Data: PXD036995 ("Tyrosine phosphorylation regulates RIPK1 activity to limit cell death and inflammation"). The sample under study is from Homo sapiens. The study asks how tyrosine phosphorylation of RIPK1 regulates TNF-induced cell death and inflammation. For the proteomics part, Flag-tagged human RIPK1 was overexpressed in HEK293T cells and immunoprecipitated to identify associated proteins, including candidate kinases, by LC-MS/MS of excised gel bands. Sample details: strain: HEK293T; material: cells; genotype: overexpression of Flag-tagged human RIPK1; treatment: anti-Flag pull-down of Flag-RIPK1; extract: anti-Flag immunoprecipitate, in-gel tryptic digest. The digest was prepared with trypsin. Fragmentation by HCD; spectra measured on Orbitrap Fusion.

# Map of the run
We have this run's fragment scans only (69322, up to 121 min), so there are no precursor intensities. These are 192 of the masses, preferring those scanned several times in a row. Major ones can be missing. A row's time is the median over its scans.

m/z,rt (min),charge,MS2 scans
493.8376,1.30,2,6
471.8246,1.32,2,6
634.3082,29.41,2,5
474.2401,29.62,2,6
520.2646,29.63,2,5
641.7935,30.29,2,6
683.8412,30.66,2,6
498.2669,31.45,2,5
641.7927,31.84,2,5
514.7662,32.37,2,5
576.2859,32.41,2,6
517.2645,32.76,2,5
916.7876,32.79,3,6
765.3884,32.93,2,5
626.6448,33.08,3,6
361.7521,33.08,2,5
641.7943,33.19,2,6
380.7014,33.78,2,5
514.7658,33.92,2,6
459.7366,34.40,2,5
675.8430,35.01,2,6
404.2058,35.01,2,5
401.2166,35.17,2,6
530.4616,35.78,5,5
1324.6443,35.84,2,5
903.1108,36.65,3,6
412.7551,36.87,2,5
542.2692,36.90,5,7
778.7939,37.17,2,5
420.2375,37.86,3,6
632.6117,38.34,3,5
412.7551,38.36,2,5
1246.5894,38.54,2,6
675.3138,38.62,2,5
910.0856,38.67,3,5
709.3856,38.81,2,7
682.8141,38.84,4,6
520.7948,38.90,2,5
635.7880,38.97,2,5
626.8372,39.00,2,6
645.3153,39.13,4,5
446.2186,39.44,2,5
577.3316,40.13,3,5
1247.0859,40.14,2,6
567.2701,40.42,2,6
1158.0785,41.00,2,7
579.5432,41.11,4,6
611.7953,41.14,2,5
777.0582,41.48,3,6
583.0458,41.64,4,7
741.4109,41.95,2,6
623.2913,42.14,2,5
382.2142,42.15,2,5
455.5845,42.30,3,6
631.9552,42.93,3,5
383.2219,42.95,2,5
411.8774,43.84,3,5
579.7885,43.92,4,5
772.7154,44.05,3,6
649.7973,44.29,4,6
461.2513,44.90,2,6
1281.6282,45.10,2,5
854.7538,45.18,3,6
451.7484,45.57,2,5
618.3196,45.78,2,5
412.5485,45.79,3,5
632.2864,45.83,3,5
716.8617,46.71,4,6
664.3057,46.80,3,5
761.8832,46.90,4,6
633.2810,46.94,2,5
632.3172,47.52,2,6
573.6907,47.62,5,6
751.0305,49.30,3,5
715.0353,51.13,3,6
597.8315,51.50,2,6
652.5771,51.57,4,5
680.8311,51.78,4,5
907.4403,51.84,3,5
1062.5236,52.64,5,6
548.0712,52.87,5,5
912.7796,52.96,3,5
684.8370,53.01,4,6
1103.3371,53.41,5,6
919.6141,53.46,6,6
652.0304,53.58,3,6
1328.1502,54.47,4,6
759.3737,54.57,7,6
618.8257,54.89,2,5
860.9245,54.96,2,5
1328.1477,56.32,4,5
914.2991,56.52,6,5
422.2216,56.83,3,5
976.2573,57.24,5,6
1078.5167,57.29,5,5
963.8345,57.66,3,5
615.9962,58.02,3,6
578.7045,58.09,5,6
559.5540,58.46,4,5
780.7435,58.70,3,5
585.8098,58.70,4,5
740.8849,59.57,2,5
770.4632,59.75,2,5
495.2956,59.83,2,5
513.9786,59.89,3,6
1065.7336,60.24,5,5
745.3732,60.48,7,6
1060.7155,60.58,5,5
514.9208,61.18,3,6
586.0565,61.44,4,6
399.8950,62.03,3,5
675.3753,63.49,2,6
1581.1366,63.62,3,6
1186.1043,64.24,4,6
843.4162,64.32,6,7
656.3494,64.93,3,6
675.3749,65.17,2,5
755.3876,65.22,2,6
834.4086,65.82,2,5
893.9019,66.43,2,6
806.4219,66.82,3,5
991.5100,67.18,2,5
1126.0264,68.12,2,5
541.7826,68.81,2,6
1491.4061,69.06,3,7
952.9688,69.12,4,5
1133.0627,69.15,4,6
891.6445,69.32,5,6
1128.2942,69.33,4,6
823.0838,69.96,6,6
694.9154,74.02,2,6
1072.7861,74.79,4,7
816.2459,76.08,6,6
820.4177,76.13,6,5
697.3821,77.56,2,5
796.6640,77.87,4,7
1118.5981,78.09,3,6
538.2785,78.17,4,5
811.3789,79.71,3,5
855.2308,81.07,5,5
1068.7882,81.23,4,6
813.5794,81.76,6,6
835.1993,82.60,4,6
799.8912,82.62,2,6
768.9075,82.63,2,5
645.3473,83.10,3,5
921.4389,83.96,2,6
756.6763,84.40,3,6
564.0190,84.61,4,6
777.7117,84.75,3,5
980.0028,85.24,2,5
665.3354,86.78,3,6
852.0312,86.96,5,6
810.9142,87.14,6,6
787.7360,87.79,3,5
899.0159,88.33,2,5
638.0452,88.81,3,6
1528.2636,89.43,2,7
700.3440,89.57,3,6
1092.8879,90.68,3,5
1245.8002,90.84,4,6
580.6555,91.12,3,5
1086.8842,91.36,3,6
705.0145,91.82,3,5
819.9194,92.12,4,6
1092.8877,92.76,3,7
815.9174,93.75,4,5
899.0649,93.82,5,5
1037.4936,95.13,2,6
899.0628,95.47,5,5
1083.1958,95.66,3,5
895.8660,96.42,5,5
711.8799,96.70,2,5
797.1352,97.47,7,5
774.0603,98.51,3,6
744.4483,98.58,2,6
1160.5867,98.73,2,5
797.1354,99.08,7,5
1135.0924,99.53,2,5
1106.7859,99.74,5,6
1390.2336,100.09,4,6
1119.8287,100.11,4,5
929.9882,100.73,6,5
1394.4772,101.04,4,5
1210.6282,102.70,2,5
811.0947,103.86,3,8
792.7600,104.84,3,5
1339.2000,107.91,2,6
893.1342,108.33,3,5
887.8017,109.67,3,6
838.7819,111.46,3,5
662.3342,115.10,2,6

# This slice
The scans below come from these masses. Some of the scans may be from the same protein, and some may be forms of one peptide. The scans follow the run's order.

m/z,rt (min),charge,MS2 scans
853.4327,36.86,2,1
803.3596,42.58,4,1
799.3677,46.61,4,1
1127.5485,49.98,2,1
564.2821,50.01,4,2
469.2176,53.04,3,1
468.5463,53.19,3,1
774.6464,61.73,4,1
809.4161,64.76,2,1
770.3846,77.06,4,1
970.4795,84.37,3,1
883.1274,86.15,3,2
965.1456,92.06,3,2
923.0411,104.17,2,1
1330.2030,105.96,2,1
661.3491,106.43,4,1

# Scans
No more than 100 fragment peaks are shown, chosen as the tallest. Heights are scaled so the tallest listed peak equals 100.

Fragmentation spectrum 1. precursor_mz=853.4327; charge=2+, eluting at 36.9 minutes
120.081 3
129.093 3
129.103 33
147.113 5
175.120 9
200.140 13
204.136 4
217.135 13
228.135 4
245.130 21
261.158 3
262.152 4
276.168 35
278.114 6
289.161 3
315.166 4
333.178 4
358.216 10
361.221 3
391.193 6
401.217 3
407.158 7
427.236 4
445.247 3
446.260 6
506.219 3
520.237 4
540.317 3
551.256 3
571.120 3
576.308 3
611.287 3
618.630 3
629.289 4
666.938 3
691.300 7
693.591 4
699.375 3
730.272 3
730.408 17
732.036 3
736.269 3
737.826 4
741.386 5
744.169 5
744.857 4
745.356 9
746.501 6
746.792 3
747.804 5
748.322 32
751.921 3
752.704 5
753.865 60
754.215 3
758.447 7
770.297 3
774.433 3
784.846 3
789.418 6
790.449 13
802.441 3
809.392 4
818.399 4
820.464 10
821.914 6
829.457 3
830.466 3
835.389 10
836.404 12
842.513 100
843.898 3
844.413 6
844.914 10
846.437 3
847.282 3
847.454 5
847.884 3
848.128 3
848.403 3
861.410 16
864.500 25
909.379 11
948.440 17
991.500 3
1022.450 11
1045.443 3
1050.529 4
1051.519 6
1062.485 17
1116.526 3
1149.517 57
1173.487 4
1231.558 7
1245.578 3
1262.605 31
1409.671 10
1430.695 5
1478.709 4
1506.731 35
Fragment assignments:
m/z 175.12: y1 +R
m/z 276.17: y2 +T
m/z 391.19: y3 +D
m/z 506.22: y4 +D
m/z 691.30: y6 +GQ
m/z 748.32: y7 +G
m/z 861.41: y8 +L
m/z 948.44: y9 +S
m/z 1062.49: y10 +N
m/z 1149.52: y11 +S
m/z 1262.61: y12 +L
m/z 1409.67: y13 +F
m/z 1506.73: y14 +P
m/z 753.87: y14^2
m/z 200.14: b2 +AK
m/z 1430.70: b14
m/z 1245.58: y12-NH3
m/z 744.86: y14-H2O^2
m/z 745.36: y14-NH3^2
m/z 809.39: y15-NH3^2
m/z 427.24: b4-NH3
m/z 540.32: b5-NH3
m/z 844.91: p-NH3^2
m/z 217.14: internal PF-CO
m/z 228.14: internal LGG
m/z 245.13: internal PF
m/z 261.16: internal FL
m/z 315.17: internal LSN
m/z 358.22: internal PFL
m/z 445.25: internal PFLS
m/z 120.08: immonium F
Rank 1: AKPFLSNSLGGQDDTR (prob. 0.99)

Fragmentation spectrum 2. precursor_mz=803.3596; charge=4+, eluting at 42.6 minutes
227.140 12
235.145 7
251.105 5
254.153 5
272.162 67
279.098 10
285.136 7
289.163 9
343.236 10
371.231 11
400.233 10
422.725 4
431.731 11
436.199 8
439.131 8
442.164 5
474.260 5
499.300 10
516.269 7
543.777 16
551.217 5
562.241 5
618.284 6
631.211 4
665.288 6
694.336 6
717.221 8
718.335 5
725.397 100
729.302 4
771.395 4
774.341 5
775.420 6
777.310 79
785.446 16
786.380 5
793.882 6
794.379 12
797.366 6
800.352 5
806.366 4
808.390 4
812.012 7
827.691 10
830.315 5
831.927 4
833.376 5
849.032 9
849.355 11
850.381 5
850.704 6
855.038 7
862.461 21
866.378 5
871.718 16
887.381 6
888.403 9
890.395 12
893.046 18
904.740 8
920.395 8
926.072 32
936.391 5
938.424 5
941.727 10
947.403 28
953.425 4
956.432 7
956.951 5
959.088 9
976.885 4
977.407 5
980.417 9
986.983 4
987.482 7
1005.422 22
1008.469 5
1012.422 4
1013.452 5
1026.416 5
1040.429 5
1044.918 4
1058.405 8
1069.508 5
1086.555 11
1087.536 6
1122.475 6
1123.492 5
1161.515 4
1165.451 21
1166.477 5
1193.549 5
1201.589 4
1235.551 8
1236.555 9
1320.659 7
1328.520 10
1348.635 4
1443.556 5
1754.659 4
Fragment assignments:
m/z 400.23: y3 +PQR
m/z 499.30: y4 +V
m/z 725.40: y6 +PE
m/z 862.46: y7 +H
m/z 431.73: y7^2
m/z 1086.56: y9 +SH
m/z 543.78: y9^2
m/z 1201.59: y10 +D
m/z 694.34: y11^2 +W
m/z 956.43: y15^2
m/z 1013.45: y16^2 +N
m/z 812.01: y19^3 +NM[Oxidation]M[Oxidation]
m/z 893.05: y21^3 +DQ
m/z 947.40: y22^3 +Y
m/z 980.42: y23^3 +V
m/z 272.16: b3 +TGL
m/z 371.23: b4 +V
m/z 1005.42: b16^2
m/z 422.73: y7-H2O^2
m/z 1069.51: y9-NH3
m/z 254.15: b3-H2O
m/z 1166.48: b19-NH3^2
m/z 343.24: a4
Rank 1: TGLVYDQNM[Oxidation]M[Oxidation]NHC[Carbamidomethyl]NLWDSHHPEVPQR (prob. 0.99)

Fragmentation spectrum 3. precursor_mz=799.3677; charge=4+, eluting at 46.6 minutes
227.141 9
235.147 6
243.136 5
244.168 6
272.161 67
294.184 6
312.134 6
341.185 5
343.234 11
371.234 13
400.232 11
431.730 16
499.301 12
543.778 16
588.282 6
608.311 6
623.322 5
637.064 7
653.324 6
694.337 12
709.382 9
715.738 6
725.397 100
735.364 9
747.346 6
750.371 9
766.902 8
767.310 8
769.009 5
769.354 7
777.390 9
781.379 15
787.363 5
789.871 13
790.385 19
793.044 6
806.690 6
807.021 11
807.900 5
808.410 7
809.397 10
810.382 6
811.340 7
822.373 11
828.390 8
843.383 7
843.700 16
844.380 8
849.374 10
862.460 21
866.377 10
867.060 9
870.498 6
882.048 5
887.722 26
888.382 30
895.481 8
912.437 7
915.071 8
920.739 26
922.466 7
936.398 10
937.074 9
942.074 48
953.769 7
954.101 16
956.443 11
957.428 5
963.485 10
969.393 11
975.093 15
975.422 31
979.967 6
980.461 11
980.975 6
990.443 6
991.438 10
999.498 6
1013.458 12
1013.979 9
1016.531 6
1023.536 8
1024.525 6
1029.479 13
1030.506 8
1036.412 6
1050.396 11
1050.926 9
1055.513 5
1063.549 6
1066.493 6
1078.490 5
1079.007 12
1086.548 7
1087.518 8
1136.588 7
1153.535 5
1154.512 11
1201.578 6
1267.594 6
Fragment assignments:
m/z 400.23: y3 +PQR
m/z 499.30: y4 +V
m/z 725.40: y6 +PE
m/z 862.46: y7 +H
m/z 431.73: y7^2
m/z 1086.55: y9 +SH
m/z 543.78: y9^2
m/z 1201.58: y10 +D
m/z 694.34: y11^2 +W
m/z 807.90: y13^2 +NL
m/z 956.44: y15^2 +HC[Carbamidomethyl]
m/z 1013.46: y16^2 +N
m/z 806.69: y19^3 +NMM[Oxidation]
m/z 849.37: y20^3 +Q
m/z 887.72: y21^3 +D
m/z 942.07: y22^3 +Y
m/z 975.09: y23^3 +V
m/z 272.16: b3 +TGL
m/z 371.23: b4 +V
m/z 777.39: b7 +YDQ
m/z 244.17: a3
m/z 343.23: a4
m/z 807.02: y19^3 M+1
m/z 975.42: y23^3 M+1
Rank 1: TGLVYDQNMM[Oxidation]NHC[Carbamidomethyl]NLWDSHHPEVPQR (prob. 0.45); else TGLVYDQNM[Oxidation]MNHC[Carbamidomethyl]NLWDSHHPEVPQR (prob. 0.45)

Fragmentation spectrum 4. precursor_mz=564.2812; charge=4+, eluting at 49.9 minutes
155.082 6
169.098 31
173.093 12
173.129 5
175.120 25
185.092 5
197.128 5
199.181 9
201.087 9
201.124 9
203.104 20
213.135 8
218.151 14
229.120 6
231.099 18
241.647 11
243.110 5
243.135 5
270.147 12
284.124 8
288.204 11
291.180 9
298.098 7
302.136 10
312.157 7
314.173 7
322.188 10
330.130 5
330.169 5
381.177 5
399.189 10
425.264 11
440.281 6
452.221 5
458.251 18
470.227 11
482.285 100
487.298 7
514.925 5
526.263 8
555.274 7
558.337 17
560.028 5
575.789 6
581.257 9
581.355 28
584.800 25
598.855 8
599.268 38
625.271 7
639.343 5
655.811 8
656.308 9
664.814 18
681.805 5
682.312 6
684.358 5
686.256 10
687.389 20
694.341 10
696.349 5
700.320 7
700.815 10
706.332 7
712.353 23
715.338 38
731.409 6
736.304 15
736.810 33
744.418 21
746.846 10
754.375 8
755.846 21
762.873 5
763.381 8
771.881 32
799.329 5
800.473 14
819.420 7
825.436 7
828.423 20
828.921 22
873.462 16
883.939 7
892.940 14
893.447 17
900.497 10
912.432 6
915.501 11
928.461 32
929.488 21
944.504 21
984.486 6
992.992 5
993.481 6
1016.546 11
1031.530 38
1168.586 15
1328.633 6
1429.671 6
Fragment assignments:
m/z 175.12: y1 +R
m/z 288.20: y2 +L
m/z 425.26: y3 +H
m/z 213.14: y3^2
m/z 482.29: y4 +G
m/z 241.65: y4^2
m/z 581.36: y5 +V
m/z 291.18: y5^2
m/z 744.42: y6 +Y
m/z 873.46: y7 +E
m/z 944.50: y8 +A
m/z 1031.53: y9 +S
m/z 1168.59: y10 +H
m/z 584.80: y10^2
m/z 1328.63: y11 +C[Carbamidomethyl]
m/z 664.81: y11^2
m/z 1429.67: y12 +T
m/z 715.34: y12^2
m/z 771.88: y13^2 +L
m/z 514.93: y13^3
m/z 828.42: y14^2 +L
m/z 892.94: y15^2 +E
m/z 928.46: y16^2 +A
m/z 992.99: y17^2 +E
m/z 169.10: b2 +PA
m/z 270.15: b3 +T
m/z 399.19: b4 +E
m/z 470.23: b5 +A
m/z 599.27: b6 +E
m/z 712.35: b7 +L
m/z 825.44: b8 +L
m/z 655.81: b12^2
m/z 755.85: b14^2 +AE
m/z 656.31: b18^3
m/z 575.79: y10-H2O^2
m/z 706.33: y12-H2O^2
m/z 762.87: y13-H2O^2
m/z 819.42: y14-H2O^2
m/z 883.94: y15-H2O^2
m/z 381.18: b4-H2O
m/z 452.22: b5-H2O
m/z 581.26: b6-H2O
m/z 694.34: b7-H2O
m/z 746.85: b14-H2O^2
m/z 684.36: a7
m/z 560.03: p-NH3^4
m/z 155.08: internal AT-H2O
m/z 173.09: internal AT
m/z 201.09: internal EA
m/z 203.10: internal TE-CO
m/z 231.10: internal TE
m/z 243.14: internal EL
m/z 284.12: internal ATE-H2O
m/z 298.10: internal C[Carbamidomethyl]H
m/z 302.14: internal ATE
m/z 314.17: internal AEL
m/z 330.13: internal EAE
m/z 763.38: y13-H2O^2 M+1
m/z 828.92: y14^2 M+1
m/z 893.45: y15^2 M+1
Rank 1: PATEAELLTC[Carbamidomethyl]HSAEYVGHLR (prob. 0.99)

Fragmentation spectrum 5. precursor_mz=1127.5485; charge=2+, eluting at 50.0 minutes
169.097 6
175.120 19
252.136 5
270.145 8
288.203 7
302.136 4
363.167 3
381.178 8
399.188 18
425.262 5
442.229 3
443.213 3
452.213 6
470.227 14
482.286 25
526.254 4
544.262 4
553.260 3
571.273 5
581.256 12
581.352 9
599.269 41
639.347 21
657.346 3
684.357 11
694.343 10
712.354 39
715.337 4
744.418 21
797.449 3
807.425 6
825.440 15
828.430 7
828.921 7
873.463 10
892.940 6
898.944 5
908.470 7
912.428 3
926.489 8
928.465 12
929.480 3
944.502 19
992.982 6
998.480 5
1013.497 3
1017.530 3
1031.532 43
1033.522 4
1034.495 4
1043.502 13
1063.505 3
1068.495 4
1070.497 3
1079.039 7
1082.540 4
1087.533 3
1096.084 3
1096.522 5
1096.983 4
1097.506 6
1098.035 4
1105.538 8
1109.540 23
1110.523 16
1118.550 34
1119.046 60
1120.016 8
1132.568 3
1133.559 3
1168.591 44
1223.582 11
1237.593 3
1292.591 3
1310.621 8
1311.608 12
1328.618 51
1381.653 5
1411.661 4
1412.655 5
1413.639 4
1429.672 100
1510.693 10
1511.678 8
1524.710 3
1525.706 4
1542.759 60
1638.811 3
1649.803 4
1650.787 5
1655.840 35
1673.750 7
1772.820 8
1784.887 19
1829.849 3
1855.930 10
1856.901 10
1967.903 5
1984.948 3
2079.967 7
The same neutral mass as scan 4, at another charge and at about the same time. Shared peaks include that scan's y10, y11, y12, y12^2, y14^2, y15^2, y16^2 and y17^2.
Fragment assignments:
m/z 175.12: y1 +R
m/z 288.20: y2 +L
m/z 425.26: y3 +H
m/z 482.29: y4 +G
m/z 581.35: y5 +V
m/z 744.42: y6 +Y
m/z 873.46: y7 +E
m/z 944.50: y8 +A
m/z 1031.53: y9 +S
m/z 1168.59: y10 +H
m/z 1328.62: y11 +C[Carbamidomethyl]
m/z 1429.67: y12 +T
m/z 715.34: y12^2
m/z 1542.76: y13 +L
m/z 1655.84: y14 +L
m/z 828.43: y14^2
m/z 1784.89: y15 +E
m/z 892.94: y15^2
m/z 1855.93: y16 +A
m/z 928.47: y16^2
m/z 1984.95: y17 +E
m/z 992.98: y17^2
m/z 1043.50: y18^2 +T
m/z 1079.04: y19^2 +A
m/z 169.10: b2 +PA
m/z 270.15: b3 +T
m/z 399.19: b4 +E
m/z 470.23: b5 +A
m/z 599.27: b6 +E
m/z 712.35: b7 +L
m/z 825.44: b8 +L
m/z 926.49: b9 +T
m/z 1223.58: b11 +C[Carbamidomethyl]H
m/z 1310.62: b12 +S
m/z 1381.65: b13 +A
m/z 1510.69: b14 +E
m/z 1673.75: b15 +Y
m/z 1772.82: b16 +V
m/z 1829.85: b17 +G
m/z 2079.97: b19 +HL
m/z 1311.61: y11-NH3
m/z 1411.66: y12-H2O
m/z 1412.66: y12-NH3
m/z 1525.71: y13-NH3
m/z 1638.81: y14-NH3
m/z 1034.50: y18-H2O^2
m/z 1070.50: y19-NH3^2
m/z 252.14: b3-H2O
m/z 381.18: b4-H2O
m/z 452.21: b5-H2O
m/z 581.26: b6-H2O
m/z 694.34: b7-H2O
m/z 807.43: b8-H2O
m/z 908.47: b9-H2O
m/z 1068.50: b10-H2O
m/z 1292.59: b12-H2O
m/z 442.23: a5
m/z 571.27: a6
m/z 684.36: a7
m/z 797.45: a8
m/z 1118.55: p-H2O^2
m/z 1119.05: p-NH3^2
m/z 302.14: internal ATE
m/z 443.21: internal EAEL
Rank 1: PATEAELLTC[Carbamidomethyl]HSAEYVGHLR (prob. 0.99)

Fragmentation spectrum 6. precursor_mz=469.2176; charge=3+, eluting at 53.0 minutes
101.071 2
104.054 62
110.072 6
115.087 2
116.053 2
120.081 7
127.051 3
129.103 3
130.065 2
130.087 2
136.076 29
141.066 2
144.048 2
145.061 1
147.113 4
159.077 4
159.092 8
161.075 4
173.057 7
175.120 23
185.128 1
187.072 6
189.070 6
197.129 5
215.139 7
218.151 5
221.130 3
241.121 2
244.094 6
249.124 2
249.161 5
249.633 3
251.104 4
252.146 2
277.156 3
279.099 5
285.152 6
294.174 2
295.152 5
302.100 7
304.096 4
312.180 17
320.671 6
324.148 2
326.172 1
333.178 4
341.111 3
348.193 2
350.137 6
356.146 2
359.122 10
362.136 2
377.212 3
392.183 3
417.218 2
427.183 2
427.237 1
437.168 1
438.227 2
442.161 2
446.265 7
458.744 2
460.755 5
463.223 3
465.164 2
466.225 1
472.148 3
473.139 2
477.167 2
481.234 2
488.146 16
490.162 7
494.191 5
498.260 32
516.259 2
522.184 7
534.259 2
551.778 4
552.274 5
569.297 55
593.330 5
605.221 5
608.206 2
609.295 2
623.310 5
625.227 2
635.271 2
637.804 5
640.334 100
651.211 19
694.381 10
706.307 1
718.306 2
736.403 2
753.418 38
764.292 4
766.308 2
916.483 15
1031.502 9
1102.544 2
Fragment assignments:
m/z 175.12: y1 +R
m/z 312.18: y2 +H
m/z 498.26: y3 +W
m/z 249.63: y3^2
m/z 569.30: y4 +A
m/z 285.15: y4^2
m/z 640.33: y5 +A
m/z 320.67: y5^2
m/z 753.42: y6 +L
m/z 377.21: y6^2
m/z 916.48: y7 +Y
m/z 458.74: y7^2
m/z 1031.50: y8 +D
m/z 516.26: y8^2
m/z 1102.54: y9 +A
m/z 551.78: y9^2
m/z 609.30: y10^2 +D
m/z 637.80: y11^2 +G
m/z 189.07: b2 +MG
m/z 304.10: b3 +D
m/z 490.16: b5 +AD
m/z 766.31: b7 +YL
m/z 295.15: y2-NH3
m/z 481.23: y3-NH3
m/z 241.12: y3-NH3^2
m/z 552.27: y4-NH3
m/z 623.31: y5-NH3
m/z 472.15: b5-H2O
m/z 161.08: a2
m/z 145.06: internal GD-CO
m/z 159.08: internal DA-CO
m/z 173.06: internal GD
m/z 185.13: internal LA
m/z 187.07: internal DA
m/z 244.09: internal GDA
m/z 249.16: internal YL-CO
m/z 251.10: internal DY-CO
m/z 277.16: internal YL
m/z 279.10: internal DY
m/z 302.10: internal DAD
m/z 324.15: internal WH
m/z 348.19: internal YLA
m/z 350.14: internal ADY
m/z 359.12: internal GDAD
m/z 392.18: internal DYL
m/z 463.22: internal ADYL
m/z 465.16: internal DADY
m/z 466.23: internal AAWH
m/z 104.05: immonium M
m/z 110.07: immonium H
m/z 136.08: immonium Y
m/z 159.09: immonium W
Rank 1: MGDADYLAAWHR (prob. 0.99)

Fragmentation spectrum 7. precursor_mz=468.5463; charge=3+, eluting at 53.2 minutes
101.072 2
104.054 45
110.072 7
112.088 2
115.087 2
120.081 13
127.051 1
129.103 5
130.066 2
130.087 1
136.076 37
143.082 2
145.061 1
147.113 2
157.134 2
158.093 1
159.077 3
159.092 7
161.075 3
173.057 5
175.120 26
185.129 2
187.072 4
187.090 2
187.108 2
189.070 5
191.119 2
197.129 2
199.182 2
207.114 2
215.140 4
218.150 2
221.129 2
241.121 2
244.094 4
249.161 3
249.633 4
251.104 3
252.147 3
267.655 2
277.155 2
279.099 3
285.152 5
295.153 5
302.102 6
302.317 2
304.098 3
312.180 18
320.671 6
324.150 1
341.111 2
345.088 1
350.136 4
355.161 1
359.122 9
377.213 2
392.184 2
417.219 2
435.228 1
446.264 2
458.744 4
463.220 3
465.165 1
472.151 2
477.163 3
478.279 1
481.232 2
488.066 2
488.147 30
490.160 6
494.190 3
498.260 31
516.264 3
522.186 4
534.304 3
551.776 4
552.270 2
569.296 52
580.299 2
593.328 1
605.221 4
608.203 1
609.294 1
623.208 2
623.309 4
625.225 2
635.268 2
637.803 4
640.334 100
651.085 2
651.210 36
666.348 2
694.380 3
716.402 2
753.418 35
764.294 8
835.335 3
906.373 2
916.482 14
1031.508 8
Relative to scan 6, this peptide measures about 2.01 Da lighter. Shared peaks include scan 6's y5^2, y6, y6^2, y7, y7^2, y8, y8^2 and y9^2. Moved by the same mass: that scan's b5 to 488.15, b7 to 764.29.
Fragment assignments:
m/z 175.12: y1 +R
m/z 312.18: y2 +H
m/z 498.26: y3 +W
m/z 249.63: y3^2
m/z 569.30: y4 +A
m/z 285.15: y4^2
m/z 640.33: y5 +A
m/z 320.67: y5^2
m/z 753.42: y6 +L
m/z 377.21: y6^2
m/z 916.48: y7 +Y
m/z 458.74: y7^2
m/z 1031.51: y8 +D
m/z 516.26: y8^2
m/z 551.78: y9^2 +A
m/z 488.15: b5
m/z 651.21: b6 +Y
m/z 764.29: b7 +L
m/z 835.34: b8 +A
m/z 906.37: b9 +A
m/z 158.09: y1-NH3
m/z 295.15: y2-NH3
m/z 481.23: y3-NH3
m/z 241.12: y3-NH3^2
m/z 552.27: y4-NH3
m/z 623.31: y5-NH3
m/z 115.09: internal AA-CO
m/z 143.08: internal AA
m/z 157.13: internal LA-CO
m/z 159.08: internal AD-CO
m/z 185.13: internal LA
m/z 187.07: internal AD
m/z 249.16: internal YL-CO
m/z 251.10: internal DY-CO
m/z 277.16: internal YL
m/z 279.10: internal DY
m/z 341.11: internal GD[Dehydrated]AD
m/z 350.14: internal ADY
m/z 392.18: internal DYL
m/z 463.22: internal ADYL
m/z 104.05: immonium M
m/z 110.07: immonium H
m/z 112.09: immonium R-NH3
m/z 136.08: immonium Y
m/z 159.09: immonium W
Rank 1: M[Oxidation]GD[Dehydrated]ADYLAAWHR (prob. 0.80)

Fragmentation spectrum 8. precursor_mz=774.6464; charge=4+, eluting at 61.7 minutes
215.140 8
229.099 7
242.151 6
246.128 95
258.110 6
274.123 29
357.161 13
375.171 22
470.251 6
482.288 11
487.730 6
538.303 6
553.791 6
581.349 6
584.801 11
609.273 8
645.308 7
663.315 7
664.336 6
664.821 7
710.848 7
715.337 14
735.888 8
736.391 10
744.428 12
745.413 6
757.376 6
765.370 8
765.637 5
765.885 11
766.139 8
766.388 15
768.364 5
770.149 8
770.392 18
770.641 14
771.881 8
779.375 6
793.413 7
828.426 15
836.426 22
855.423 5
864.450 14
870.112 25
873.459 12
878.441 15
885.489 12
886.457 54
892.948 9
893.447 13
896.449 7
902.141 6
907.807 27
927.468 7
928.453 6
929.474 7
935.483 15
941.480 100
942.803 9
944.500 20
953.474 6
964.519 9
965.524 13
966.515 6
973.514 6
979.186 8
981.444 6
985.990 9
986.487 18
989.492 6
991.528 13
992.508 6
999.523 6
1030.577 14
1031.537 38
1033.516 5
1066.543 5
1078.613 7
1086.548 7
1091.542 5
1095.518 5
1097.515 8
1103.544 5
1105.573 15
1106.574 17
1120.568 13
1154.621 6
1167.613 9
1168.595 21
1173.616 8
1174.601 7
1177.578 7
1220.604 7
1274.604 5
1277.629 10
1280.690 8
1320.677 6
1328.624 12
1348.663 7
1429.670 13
Against scan 4, this peptide measures about 841.46 Da heavier. Shared peaks include scan 4's y11, y11^2, y12, y12^2, y13^2, y14^2, y15^2 and y16^2.
Fragment assignments:
m/z 482.29: y4
m/z 581.35: y5 +V
m/z 744.43: y6 +Y
m/z 873.46: y7 +E
m/z 944.50: y8 +A
m/z 1031.54: y9 +S
m/z 1168.60: y10 +H
m/z 584.80: y10^2
m/z 1328.62: y11 +C[Carbamidomethyl]
m/z 664.82: y11^2
m/z 1429.67: y12 +T
m/z 715.34: y12^2
m/z 771.88: y13^2 +L
m/z 828.43: y14^2 +L
m/z 892.95: y15^2 +E
m/z 928.45: y16^2 +A
m/z 836.43: y22^3
m/z 870.11: y23^3 +T
m/z 907.81: y24^3 +L
m/z 941.48: y25^3 +T
m/z 979.19: y26^3 +L
m/z 274.12: b2 +C[Carbamidomethyl]L
m/z 375.17: b3 +T
m/z 927.47: y8-NH3
m/z 357.16: b3-H2O
m/z 470.25: b4-H2O
m/z 1103.54: b20-NH3^2
m/z 246.13: a2
m/z 770.15: p-H2O^4
m/z 770.39: p-NH3^4
m/z 215.14: internal LT
m/z 770.64: p-NH3^4 M+1
m/z 893.45: y15^2 M+1
Rank 1: C[Carbamidomethyl]LTLTPRPATEAELLTC[Carbamidomethyl]HSAEYVGHLR (prob. 0.99)

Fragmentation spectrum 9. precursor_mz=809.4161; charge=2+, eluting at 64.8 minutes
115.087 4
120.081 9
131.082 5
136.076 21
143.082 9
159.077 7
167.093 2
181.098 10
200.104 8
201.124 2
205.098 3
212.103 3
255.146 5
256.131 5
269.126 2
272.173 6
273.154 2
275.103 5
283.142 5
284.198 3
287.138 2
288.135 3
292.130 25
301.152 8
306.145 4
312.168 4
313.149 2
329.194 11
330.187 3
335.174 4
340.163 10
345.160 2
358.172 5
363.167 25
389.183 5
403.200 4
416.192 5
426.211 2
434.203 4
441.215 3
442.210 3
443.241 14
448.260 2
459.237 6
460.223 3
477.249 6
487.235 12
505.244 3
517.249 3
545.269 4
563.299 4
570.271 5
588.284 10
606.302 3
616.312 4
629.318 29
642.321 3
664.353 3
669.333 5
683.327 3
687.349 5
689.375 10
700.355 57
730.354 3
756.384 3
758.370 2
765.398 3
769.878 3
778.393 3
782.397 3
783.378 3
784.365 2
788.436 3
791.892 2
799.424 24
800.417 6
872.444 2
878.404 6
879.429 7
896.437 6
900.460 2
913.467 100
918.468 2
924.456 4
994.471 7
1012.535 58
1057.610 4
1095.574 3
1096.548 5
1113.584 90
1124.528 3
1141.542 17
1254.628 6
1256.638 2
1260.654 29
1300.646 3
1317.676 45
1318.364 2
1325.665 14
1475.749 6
Fragment assignments:
m/z 272.17: y2 +PR
m/z 329.19: y3 +G
m/z 443.24: y4 +N
m/z 629.32: y5 +W
m/z 700.36: y6 +A
m/z 799.42: y7 +V
m/z 913.47: y8 +N
m/z 1012.54: y9 +V
m/z 1113.58: y10 +T
m/z 1260.65: y11 +F
m/z 1317.68: y12 +G
m/z 1475.75: y14 +GT
m/z 143.08: b2 +AA
m/z 200.10: b3 +G
m/z 301.15: b4 +T
m/z 358.17: b5 +G
m/z 505.24: b6 +F
m/z 918.47: b10
m/z 255.15: y2-NH3
m/z 312.17: y3-NH3
m/z 426.21: y4-NH3
m/z 683.33: y6-NH3
m/z 782.40: y7-NH3
m/z 896.44: y8-NH3
m/z 1095.57: y10-H2O
m/z 1096.55: y10-NH3
m/z 1300.65: y12-NH3
m/z 283.14: b4-H2O
m/z 340.16: b5-H2O
m/z 487.24: b6-H2O
m/z 588.28: b7-H2O
m/z 687.35: b8-H2O
m/z 900.46: b10-H2O
m/z 115.09: a2
m/z 273.15: a4
m/z 477.25: a6
m/z 131.08: internal GT-CO
m/z 159.08: internal GT
m/z 201.12: internal TV
m/z 205.10: internal GF
m/z 269.13: internal NGP
m/z 287.14: internal AGTG
m/z 288.14: internal TGF-H2O
m/z 306.15: internal TGF
m/z 120.08: immonium F
Rank 1: AAGTGFTVNVAWNGPR (prob. 0.99)
Likely interfering peptide: YQAIFDNTTSLTDK [z=2] - b2 292.13, b3 363.17, y6 664.35, y7 765.40, y9 994.47, y10 1141.54, y11 1254.63, y12 1325.67

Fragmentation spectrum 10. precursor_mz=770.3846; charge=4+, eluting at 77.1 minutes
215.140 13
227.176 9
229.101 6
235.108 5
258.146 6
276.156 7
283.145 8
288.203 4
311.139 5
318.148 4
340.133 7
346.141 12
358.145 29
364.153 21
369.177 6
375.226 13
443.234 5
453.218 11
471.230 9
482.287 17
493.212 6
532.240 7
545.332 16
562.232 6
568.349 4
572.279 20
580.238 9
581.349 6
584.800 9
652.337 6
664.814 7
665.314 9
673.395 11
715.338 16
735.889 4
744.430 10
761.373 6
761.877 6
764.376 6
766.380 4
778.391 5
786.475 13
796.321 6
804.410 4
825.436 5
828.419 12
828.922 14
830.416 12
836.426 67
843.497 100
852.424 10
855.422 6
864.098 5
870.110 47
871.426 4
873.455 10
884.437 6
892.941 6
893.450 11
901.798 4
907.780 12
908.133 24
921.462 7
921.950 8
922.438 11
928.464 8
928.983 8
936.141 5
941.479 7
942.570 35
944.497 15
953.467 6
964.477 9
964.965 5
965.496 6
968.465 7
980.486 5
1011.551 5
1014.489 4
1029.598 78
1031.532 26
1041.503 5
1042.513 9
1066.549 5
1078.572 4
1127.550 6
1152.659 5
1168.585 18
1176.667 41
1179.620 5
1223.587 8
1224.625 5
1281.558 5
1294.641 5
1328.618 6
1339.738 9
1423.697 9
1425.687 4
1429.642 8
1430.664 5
Compared with scan 8, this peptide measures about 17.05 Da lighter. Shared peaks include that scan's y12, y12^2, y14^2, y15^2, y16^2, y22^3, y23^3 and y25^3.
Fragment assignments:
m/z 288.20: y2 +LR
m/z 482.29: y4 +GH
m/z 581.35: y5 +V
m/z 744.43: y6 +Y
m/z 873.46: y7 +E
m/z 944.50: y8 +A
m/z 1031.53: y9 +S
m/z 1168.59: y10 +H
m/z 584.80: y10^2
m/z 1328.62: y11 +C[Carbamidomethyl]
m/z 664.81: y11^2
m/z 1429.64: y12 +T
m/z 715.34: y12^2
m/z 828.42: y14^2 +LL
m/z 892.94: y15^2 +E
m/z 928.46: y16^2 +A
m/z 1127.55: y20^2
m/z 836.43: y22^3 +PR
m/z 870.11: y23^3 +T
m/z 907.78: y24^3 +L
m/z 941.48: y25^3 +T
m/z 358.15: b3 +C[Pyro-carbamidomethyl]LT
m/z 471.23: b4 +L
m/z 572.28: b5 +T
m/z 825.44: b7 +PR
m/z 1223.59: b11
m/z 1294.64: b12 +A
m/z 1423.70: b13 +E
m/z 1014.49: y9-NH3
m/z 884.44: y15-NH3^2
m/z 340.13: b3-H2O
m/z 453.22: b4-H2O
m/z 229.10: a2
m/z 443.23: a4
m/z 346.14: internal AEY-H2O
m/z 364.15: internal AEY
m/z 665.31: y11^2 M+1
m/z 828.92: y14^2 M+1
m/z 893.45: y15^2 M+1
Rank 1: C[Pyro-carbamidomethyl]LTLTPRPATEAELLTC[Carbamidomethyl]HSAEYVGHLR (prob. 0.70)

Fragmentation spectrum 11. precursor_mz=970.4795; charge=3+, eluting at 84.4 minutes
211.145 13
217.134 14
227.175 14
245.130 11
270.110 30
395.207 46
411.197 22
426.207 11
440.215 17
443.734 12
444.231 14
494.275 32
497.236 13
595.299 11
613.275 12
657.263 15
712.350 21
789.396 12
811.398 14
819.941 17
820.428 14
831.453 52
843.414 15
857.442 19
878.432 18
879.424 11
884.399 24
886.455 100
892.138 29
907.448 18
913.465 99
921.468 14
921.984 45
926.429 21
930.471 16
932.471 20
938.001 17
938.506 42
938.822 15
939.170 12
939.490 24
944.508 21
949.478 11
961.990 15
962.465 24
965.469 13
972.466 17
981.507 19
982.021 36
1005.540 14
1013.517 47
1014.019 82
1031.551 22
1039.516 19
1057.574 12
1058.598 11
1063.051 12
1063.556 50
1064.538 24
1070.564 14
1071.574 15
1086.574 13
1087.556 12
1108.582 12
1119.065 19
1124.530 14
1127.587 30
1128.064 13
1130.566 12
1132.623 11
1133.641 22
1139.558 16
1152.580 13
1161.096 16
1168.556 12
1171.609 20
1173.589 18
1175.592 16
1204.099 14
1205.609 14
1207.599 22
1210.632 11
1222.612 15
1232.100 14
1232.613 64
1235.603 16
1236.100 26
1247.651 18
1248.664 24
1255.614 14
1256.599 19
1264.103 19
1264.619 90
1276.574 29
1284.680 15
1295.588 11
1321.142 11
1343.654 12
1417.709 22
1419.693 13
Fragment assignments:
m/z 820.43: y8
m/z 1070.56: y10 +HL
m/z 1171.61: y11 +T
m/z 921.47: y17^2
m/z 1013.52: y19^2 +SP
m/z 1063.05: y20^2 +V
m/z 1235.60: y23^2 +GC[Carbamidomethyl]Q
m/z 1264.10: y24^2 +G
m/z 270.11: b3 +GDP
m/z 440.22: b5 +LG
m/z 497.24: b6 +G
m/z 657.26: b7 +C[Carbamidomethyl]
m/z 884.40: b9 +QV
m/z 819.94: y15-NH3^2
m/z 1255.61: y24-NH3^2
m/z 1417.71: y27-H2O^2
m/z 1014.02: y19^2 M+1
m/z 1071.57: y10 M+1
m/z 1236.10: y23^2 M+1
Rank 1: GDPLGGC[Carbamidomethyl]QVSPEGYAHLTHLLM[Oxidation]GLASGR (prob. 0.90)

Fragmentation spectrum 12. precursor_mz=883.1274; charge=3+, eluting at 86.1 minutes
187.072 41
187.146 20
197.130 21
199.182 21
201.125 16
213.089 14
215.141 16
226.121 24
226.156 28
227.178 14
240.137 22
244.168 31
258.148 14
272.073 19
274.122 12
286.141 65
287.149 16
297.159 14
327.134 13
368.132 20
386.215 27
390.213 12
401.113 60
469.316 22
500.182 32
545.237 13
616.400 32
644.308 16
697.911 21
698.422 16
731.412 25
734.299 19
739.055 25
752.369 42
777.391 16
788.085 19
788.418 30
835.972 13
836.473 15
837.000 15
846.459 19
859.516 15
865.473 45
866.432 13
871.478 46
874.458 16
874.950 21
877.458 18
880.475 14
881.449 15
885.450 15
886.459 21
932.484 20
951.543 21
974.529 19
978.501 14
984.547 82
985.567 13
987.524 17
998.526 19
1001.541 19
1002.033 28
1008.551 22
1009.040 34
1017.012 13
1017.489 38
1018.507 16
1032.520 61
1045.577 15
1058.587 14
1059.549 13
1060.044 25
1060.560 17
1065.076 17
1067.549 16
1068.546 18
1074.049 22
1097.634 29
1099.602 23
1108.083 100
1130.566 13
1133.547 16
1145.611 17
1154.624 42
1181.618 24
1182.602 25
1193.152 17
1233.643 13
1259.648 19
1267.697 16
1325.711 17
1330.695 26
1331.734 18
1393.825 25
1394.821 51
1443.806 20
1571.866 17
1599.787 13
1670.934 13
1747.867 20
Fragment assignments:
m/z 244.17: y2 +PK
m/z 469.32: y4 +PK
m/z 731.41: y6 +DF
m/z 859.52: y7 +K
m/z 974.53: y8 +D
m/z 1330.70: y11 +NEL
m/z 1443.81: y12 +I
m/z 1571.87: y13 +Q
m/z 1670.93: y14 +V
m/z 835.97: y14^2
m/z 871.48: y15^2 +A
m/z 1002.03: y17^2 +NF
m/z 1059.55: y18^2 +D
m/z 1108.08: y19^2 +P
m/z 1181.62: y20^2 +F
m/z 1259.65: y22^2 +GV
m/z 187.07: b2 +EG
m/z 286.14: b3 +V
m/z 226.16: y2-H2O
m/z 258.15: a3
m/z 877.46: p-NH3^3
m/z 327.13: internal PDN
m/z 545.24: internal PDNFA
m/z 644.31: internal PDNFAV
m/z 836.47: y14^2 M+1
m/z 1060.04: y18^2 M+1
Rank 1: EGVFPDNFAVQINELDKDFPKPK (prob. 0.99)

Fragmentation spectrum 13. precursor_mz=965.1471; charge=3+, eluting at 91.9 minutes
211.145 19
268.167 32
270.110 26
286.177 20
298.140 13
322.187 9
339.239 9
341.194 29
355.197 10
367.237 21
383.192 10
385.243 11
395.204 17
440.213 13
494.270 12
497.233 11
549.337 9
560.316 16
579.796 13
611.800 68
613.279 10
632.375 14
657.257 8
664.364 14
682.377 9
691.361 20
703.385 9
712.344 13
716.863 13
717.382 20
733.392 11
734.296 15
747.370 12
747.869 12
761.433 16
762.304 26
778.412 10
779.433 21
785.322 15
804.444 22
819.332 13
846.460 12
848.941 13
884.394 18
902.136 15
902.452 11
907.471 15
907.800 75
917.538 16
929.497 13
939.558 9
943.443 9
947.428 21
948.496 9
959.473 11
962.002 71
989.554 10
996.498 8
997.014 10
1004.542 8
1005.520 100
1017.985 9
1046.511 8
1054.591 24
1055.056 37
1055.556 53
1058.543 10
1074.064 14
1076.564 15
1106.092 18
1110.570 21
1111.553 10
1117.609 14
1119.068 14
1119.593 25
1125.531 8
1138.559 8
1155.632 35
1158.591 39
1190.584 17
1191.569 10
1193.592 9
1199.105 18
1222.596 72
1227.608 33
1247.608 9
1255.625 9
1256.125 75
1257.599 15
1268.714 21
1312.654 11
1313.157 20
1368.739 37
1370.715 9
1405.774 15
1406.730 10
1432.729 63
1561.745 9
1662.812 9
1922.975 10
Compared with scan 11, this peptide measures about 16.00 Da lighter. Shared peaks include scan 11's b3, b5, b6, b7 and b9. Moved by the same mass, divided by the ion's charge: scan 11's y8 to 804.44, y10 to 1054.59, y11 to 1155.63, y19^2 to 1005.52, y20^2 to 1055.06.
Fragment assignments:
m/z 560.32: y6
m/z 691.36: y7 +M
m/z 804.44: y8 +L
m/z 917.54: y9 +L
m/z 1054.59: y10 +H
m/z 1155.63: y11 +T
m/z 1268.71: y12 +L
m/z 1405.77: y13 +H
m/z 703.39: y13^2
m/z 848.94: y16^2 +GYA
m/z 1922.98: y18 +PE
m/z 962.00: y18^2
m/z 1005.52: y19^2 +S
m/z 1055.06: y20^2 +V
m/z 1119.07: y21^2 +Q
m/z 1199.11: y22^2 +C[Carbamidomethyl]
m/z 1227.61: y23^2 +G
m/z 1256.13: y24^2 +G
m/z 1312.65: y25^2 +L
m/z 270.11: b3 +GDP
m/z 383.19: b4 +L
m/z 440.21: b5 +G
m/z 497.23: b6 +G
m/z 657.26: b7 +C[Carbamidomethyl]
m/z 785.32: b8 +Q
m/z 884.39: b9 +V
m/z 996.50: y19-H2O^2
m/z 997.01: y19-NH3^2
m/z 1110.57: y21-NH3^2
m/z 1190.58: y22-NH3^2
m/z 1247.61: y24-NH3^2
m/z 355.20: a4
m/z 959.47: p-NH3^3
m/z 268.17: internal PLG
m/z 322.19: internal AHL
m/z 613.28: internal PLGGC[Carbamidomethyl]Q
m/z 1055.56: y20^2 M+1
m/z 1313.16: y25^2 M+1
Rank 1: GDPLGGC[Carbamidomethyl]QVSPEGYAHLTHLLMGLASGR (prob. 0.99)

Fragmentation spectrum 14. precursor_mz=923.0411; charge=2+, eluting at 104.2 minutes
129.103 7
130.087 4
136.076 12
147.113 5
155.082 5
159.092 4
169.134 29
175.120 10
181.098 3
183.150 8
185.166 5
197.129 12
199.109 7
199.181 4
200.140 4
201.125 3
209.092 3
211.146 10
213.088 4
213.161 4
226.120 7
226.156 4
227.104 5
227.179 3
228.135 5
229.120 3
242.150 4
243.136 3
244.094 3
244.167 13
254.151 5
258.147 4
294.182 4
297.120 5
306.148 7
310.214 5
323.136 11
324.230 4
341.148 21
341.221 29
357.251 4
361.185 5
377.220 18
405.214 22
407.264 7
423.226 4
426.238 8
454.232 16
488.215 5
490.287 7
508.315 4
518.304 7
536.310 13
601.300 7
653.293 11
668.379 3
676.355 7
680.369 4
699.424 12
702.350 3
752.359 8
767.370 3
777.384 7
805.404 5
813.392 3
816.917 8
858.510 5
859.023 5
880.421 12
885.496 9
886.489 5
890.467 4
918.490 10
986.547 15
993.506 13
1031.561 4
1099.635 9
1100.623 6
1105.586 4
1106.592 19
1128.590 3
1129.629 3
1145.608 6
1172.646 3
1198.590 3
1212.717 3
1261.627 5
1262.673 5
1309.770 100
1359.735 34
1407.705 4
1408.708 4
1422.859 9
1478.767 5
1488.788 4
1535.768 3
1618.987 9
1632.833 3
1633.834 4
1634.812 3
Fragment assignments:
m/z 175.12: y1 +R
m/z 699.42: y6
m/z 885.50: y7 +W
m/z 986.55: y8 +T
m/z 1099.64: y9 +L
m/z 1212.72: y10 +I
m/z 1309.77: y11 +P
m/z 1422.86: y12 +L
m/z 1618.99: y14 +PV
m/z 858.51: y15^2 +P
m/z 227.10: b2 +EP
m/z 423.23: b4 +PV
m/z 536.31: b5 +L
m/z 209.09: b2-H2O
m/z 306.15: b3-H2O
m/z 405.21: b4-H2O
m/z 518.30: b5-H2O
m/z 199.11: a2
m/z 508.32: a5
m/z 294.18: internal PPV
m/z 310.21: internal PVL
m/z 324.23: internal LPI
m/z 341.22: internal VLQ
m/z 407.26: internal PPVL
m/z 159.09: immonium W
Rank 1: EPPVLPILTWPVLQSR (prob. 0.99)

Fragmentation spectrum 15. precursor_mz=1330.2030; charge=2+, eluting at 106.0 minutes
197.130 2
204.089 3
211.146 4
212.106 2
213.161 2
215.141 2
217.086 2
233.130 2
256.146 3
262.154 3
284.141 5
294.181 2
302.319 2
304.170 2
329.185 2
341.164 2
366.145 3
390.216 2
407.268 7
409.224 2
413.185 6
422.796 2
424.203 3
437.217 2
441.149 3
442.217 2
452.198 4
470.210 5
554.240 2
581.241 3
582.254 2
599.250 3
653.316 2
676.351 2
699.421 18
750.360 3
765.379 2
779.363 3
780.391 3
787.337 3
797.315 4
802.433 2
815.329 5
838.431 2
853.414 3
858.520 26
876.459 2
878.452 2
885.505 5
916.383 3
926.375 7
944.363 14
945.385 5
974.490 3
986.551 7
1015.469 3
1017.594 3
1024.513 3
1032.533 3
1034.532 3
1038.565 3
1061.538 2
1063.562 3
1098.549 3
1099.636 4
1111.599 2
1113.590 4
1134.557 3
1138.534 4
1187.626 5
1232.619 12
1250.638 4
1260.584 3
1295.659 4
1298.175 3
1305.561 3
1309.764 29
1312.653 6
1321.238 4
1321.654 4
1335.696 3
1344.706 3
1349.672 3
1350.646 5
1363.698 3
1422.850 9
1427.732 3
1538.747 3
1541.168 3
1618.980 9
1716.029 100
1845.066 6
Relative to scan 14, this peptide measures about 814.32 Da heavier. Shared peaks include that scan's y6, y7, y8, y9, y11, y12, y14 and y15^2. Moved by the same mass: scan 14's b5 to 1350.65 (b12 here).
Fragment assignments:
m/z 262.15: y2 +SR
m/z 390.22: y3 +Q
m/z 699.42: y6 +PVL
m/z 885.51: y7 +W
m/z 986.55: y8 +T
m/z 1099.64: y9 +L
m/z 1309.76: y11 +PI
m/z 1422.85: y12 +L
m/z 1618.98: y14 +PV
m/z 1716.03: y15 +P
m/z 858.52: y15^2
m/z 1845.07: y16 +E
m/z 217.09: b2 +SE
m/z 815.33: b7
m/z 944.36: b8 +E
m/z 1350.65: b12
m/z 797.32: b7-H2O
m/z 926.38: b8-H2O
m/z 787.34: a7
m/z 197.13: internal PV
m/z 211.15: internal LP
m/z 213.16: internal VL
m/z 215.14: internal LT
m/z 256.15: internal PW-CO
m/z 284.14: internal PW
m/z 294.18: internal PPV
m/z 329.19: internal LQS
m/z 341.16: internal GPW
m/z 407.27: internal PPVL
m/z 413.19: internal PWE
m/z 470.21: internal EGPW
Rank 1: SEEEGPWEPPVLPILTWPVLQSR (prob. 0.99)

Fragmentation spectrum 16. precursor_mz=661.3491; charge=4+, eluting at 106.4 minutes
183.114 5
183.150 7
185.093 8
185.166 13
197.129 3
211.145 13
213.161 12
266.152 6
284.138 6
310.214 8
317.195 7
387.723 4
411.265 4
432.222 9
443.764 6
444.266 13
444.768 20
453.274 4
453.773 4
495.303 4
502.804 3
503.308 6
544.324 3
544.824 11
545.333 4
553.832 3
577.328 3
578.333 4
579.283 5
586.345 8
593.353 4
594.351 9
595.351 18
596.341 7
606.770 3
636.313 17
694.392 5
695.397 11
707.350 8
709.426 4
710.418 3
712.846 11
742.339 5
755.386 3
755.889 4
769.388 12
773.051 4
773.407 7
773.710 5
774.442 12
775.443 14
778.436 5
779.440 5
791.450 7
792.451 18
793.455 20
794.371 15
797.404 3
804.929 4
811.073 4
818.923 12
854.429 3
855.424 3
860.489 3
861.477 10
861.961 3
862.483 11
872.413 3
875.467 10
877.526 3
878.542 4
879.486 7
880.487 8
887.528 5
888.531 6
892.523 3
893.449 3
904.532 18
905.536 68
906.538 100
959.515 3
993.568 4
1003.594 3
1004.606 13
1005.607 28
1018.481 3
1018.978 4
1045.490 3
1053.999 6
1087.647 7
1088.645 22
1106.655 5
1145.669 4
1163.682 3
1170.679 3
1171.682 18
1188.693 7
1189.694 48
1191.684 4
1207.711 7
Fragment assignments:
m/z 317.20: y3 +AAR
m/z 432.22: y4 +D
m/z 636.31: y6 +GF
m/z 707.35: y7 +A
m/z 893.45: y9 +VS
m/z 1018.48: y18^2
m/z 1054.00: y19^2 +A
m/z 213.16: b2 +LV
m/z 1045.49: y19-NH3^2
m/z 185.17: a2
m/z 1018.98: y18^2 M+1
Rank 1: LVLPIAYEFNPELVLVSAGFDAAR, carrying a calcium ion in place of two protons (+37.947 Da) at an undetermined site (prob. 0.40)

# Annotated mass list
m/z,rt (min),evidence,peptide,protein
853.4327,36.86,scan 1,AKPFLSNSLGGQDDTR,SH3PXD2B
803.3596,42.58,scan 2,TGLVYDQNM[Oxidation]M[Oxidation]NHC[Carbamidomethyl]NLWDSHHPEVPQR,HDAC6
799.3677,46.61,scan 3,TGLVYDQNMM[Oxidation]NHC[Carbamidomethyl]NLWDSHHPEVPQR (site uncertain),HDAC6
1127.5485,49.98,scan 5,PATEAELLTC[Carbamidomethyl]HSAEYVGHLR,HDAC6
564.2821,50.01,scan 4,PATEAELLTC[Carbamidomethyl]HSAEYVGHLR,HDAC6
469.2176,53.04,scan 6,MGDADYLAAWHR,HDAC6
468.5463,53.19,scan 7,M[Oxidation]GD[Dehydrated]ADYLAAWHR (uncertain),"HDAC6, if the peptide is right"
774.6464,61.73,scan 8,C[Carbamidomethyl]LTLTPRPATEAELLTC[Carbamidomethyl]HSAEYVGHLR,HDAC6
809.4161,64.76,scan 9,AAGTGFTVNVAWNGPR,HDAC6
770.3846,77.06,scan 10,C[Pyro-carbamidomethyl]LTLTPRPATEAELLTC[Carbamidomethyl]HSAEYVGHLR (uncertain),"HDAC6, if the peptide is right"
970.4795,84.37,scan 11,GDPLGGC[Carbamidomethyl]QVSPEGYAHLTHLLM[Oxidation]GLASGR,HDAC6
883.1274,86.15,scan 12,EGVFPDNFAVQINELDKDFPKPK,CD2AP
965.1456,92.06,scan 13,GDPLGGC[Carbamidomethyl]QVSPEGYAHLTHLLMGLASGR,HDAC6
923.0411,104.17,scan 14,EPPVLPILTWPVLQSR,HDAC6
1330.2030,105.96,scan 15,SEEEGPWEPPVLPILTWPVLQSR,HDAC6
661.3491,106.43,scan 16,"LVLPIAYEFNPELVLVSAGFDAAR plus a calcium ion in place of two protons (+37.947 Da), site not determined (only a guess)","HDAC6, if the peptide is right"

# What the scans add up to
- Scans 2, 3, 4, 5, 6, 8, 9, 11, 13, 14 and 15: 8 peptides of Protein deacetylase HDAC6 (HDAC6, Q9UBN7). These scans cover residues 458-506, 523-549, 694-721 and 746-773 of its 1215 residues. Scans 7, 10 and 16 may belong here too.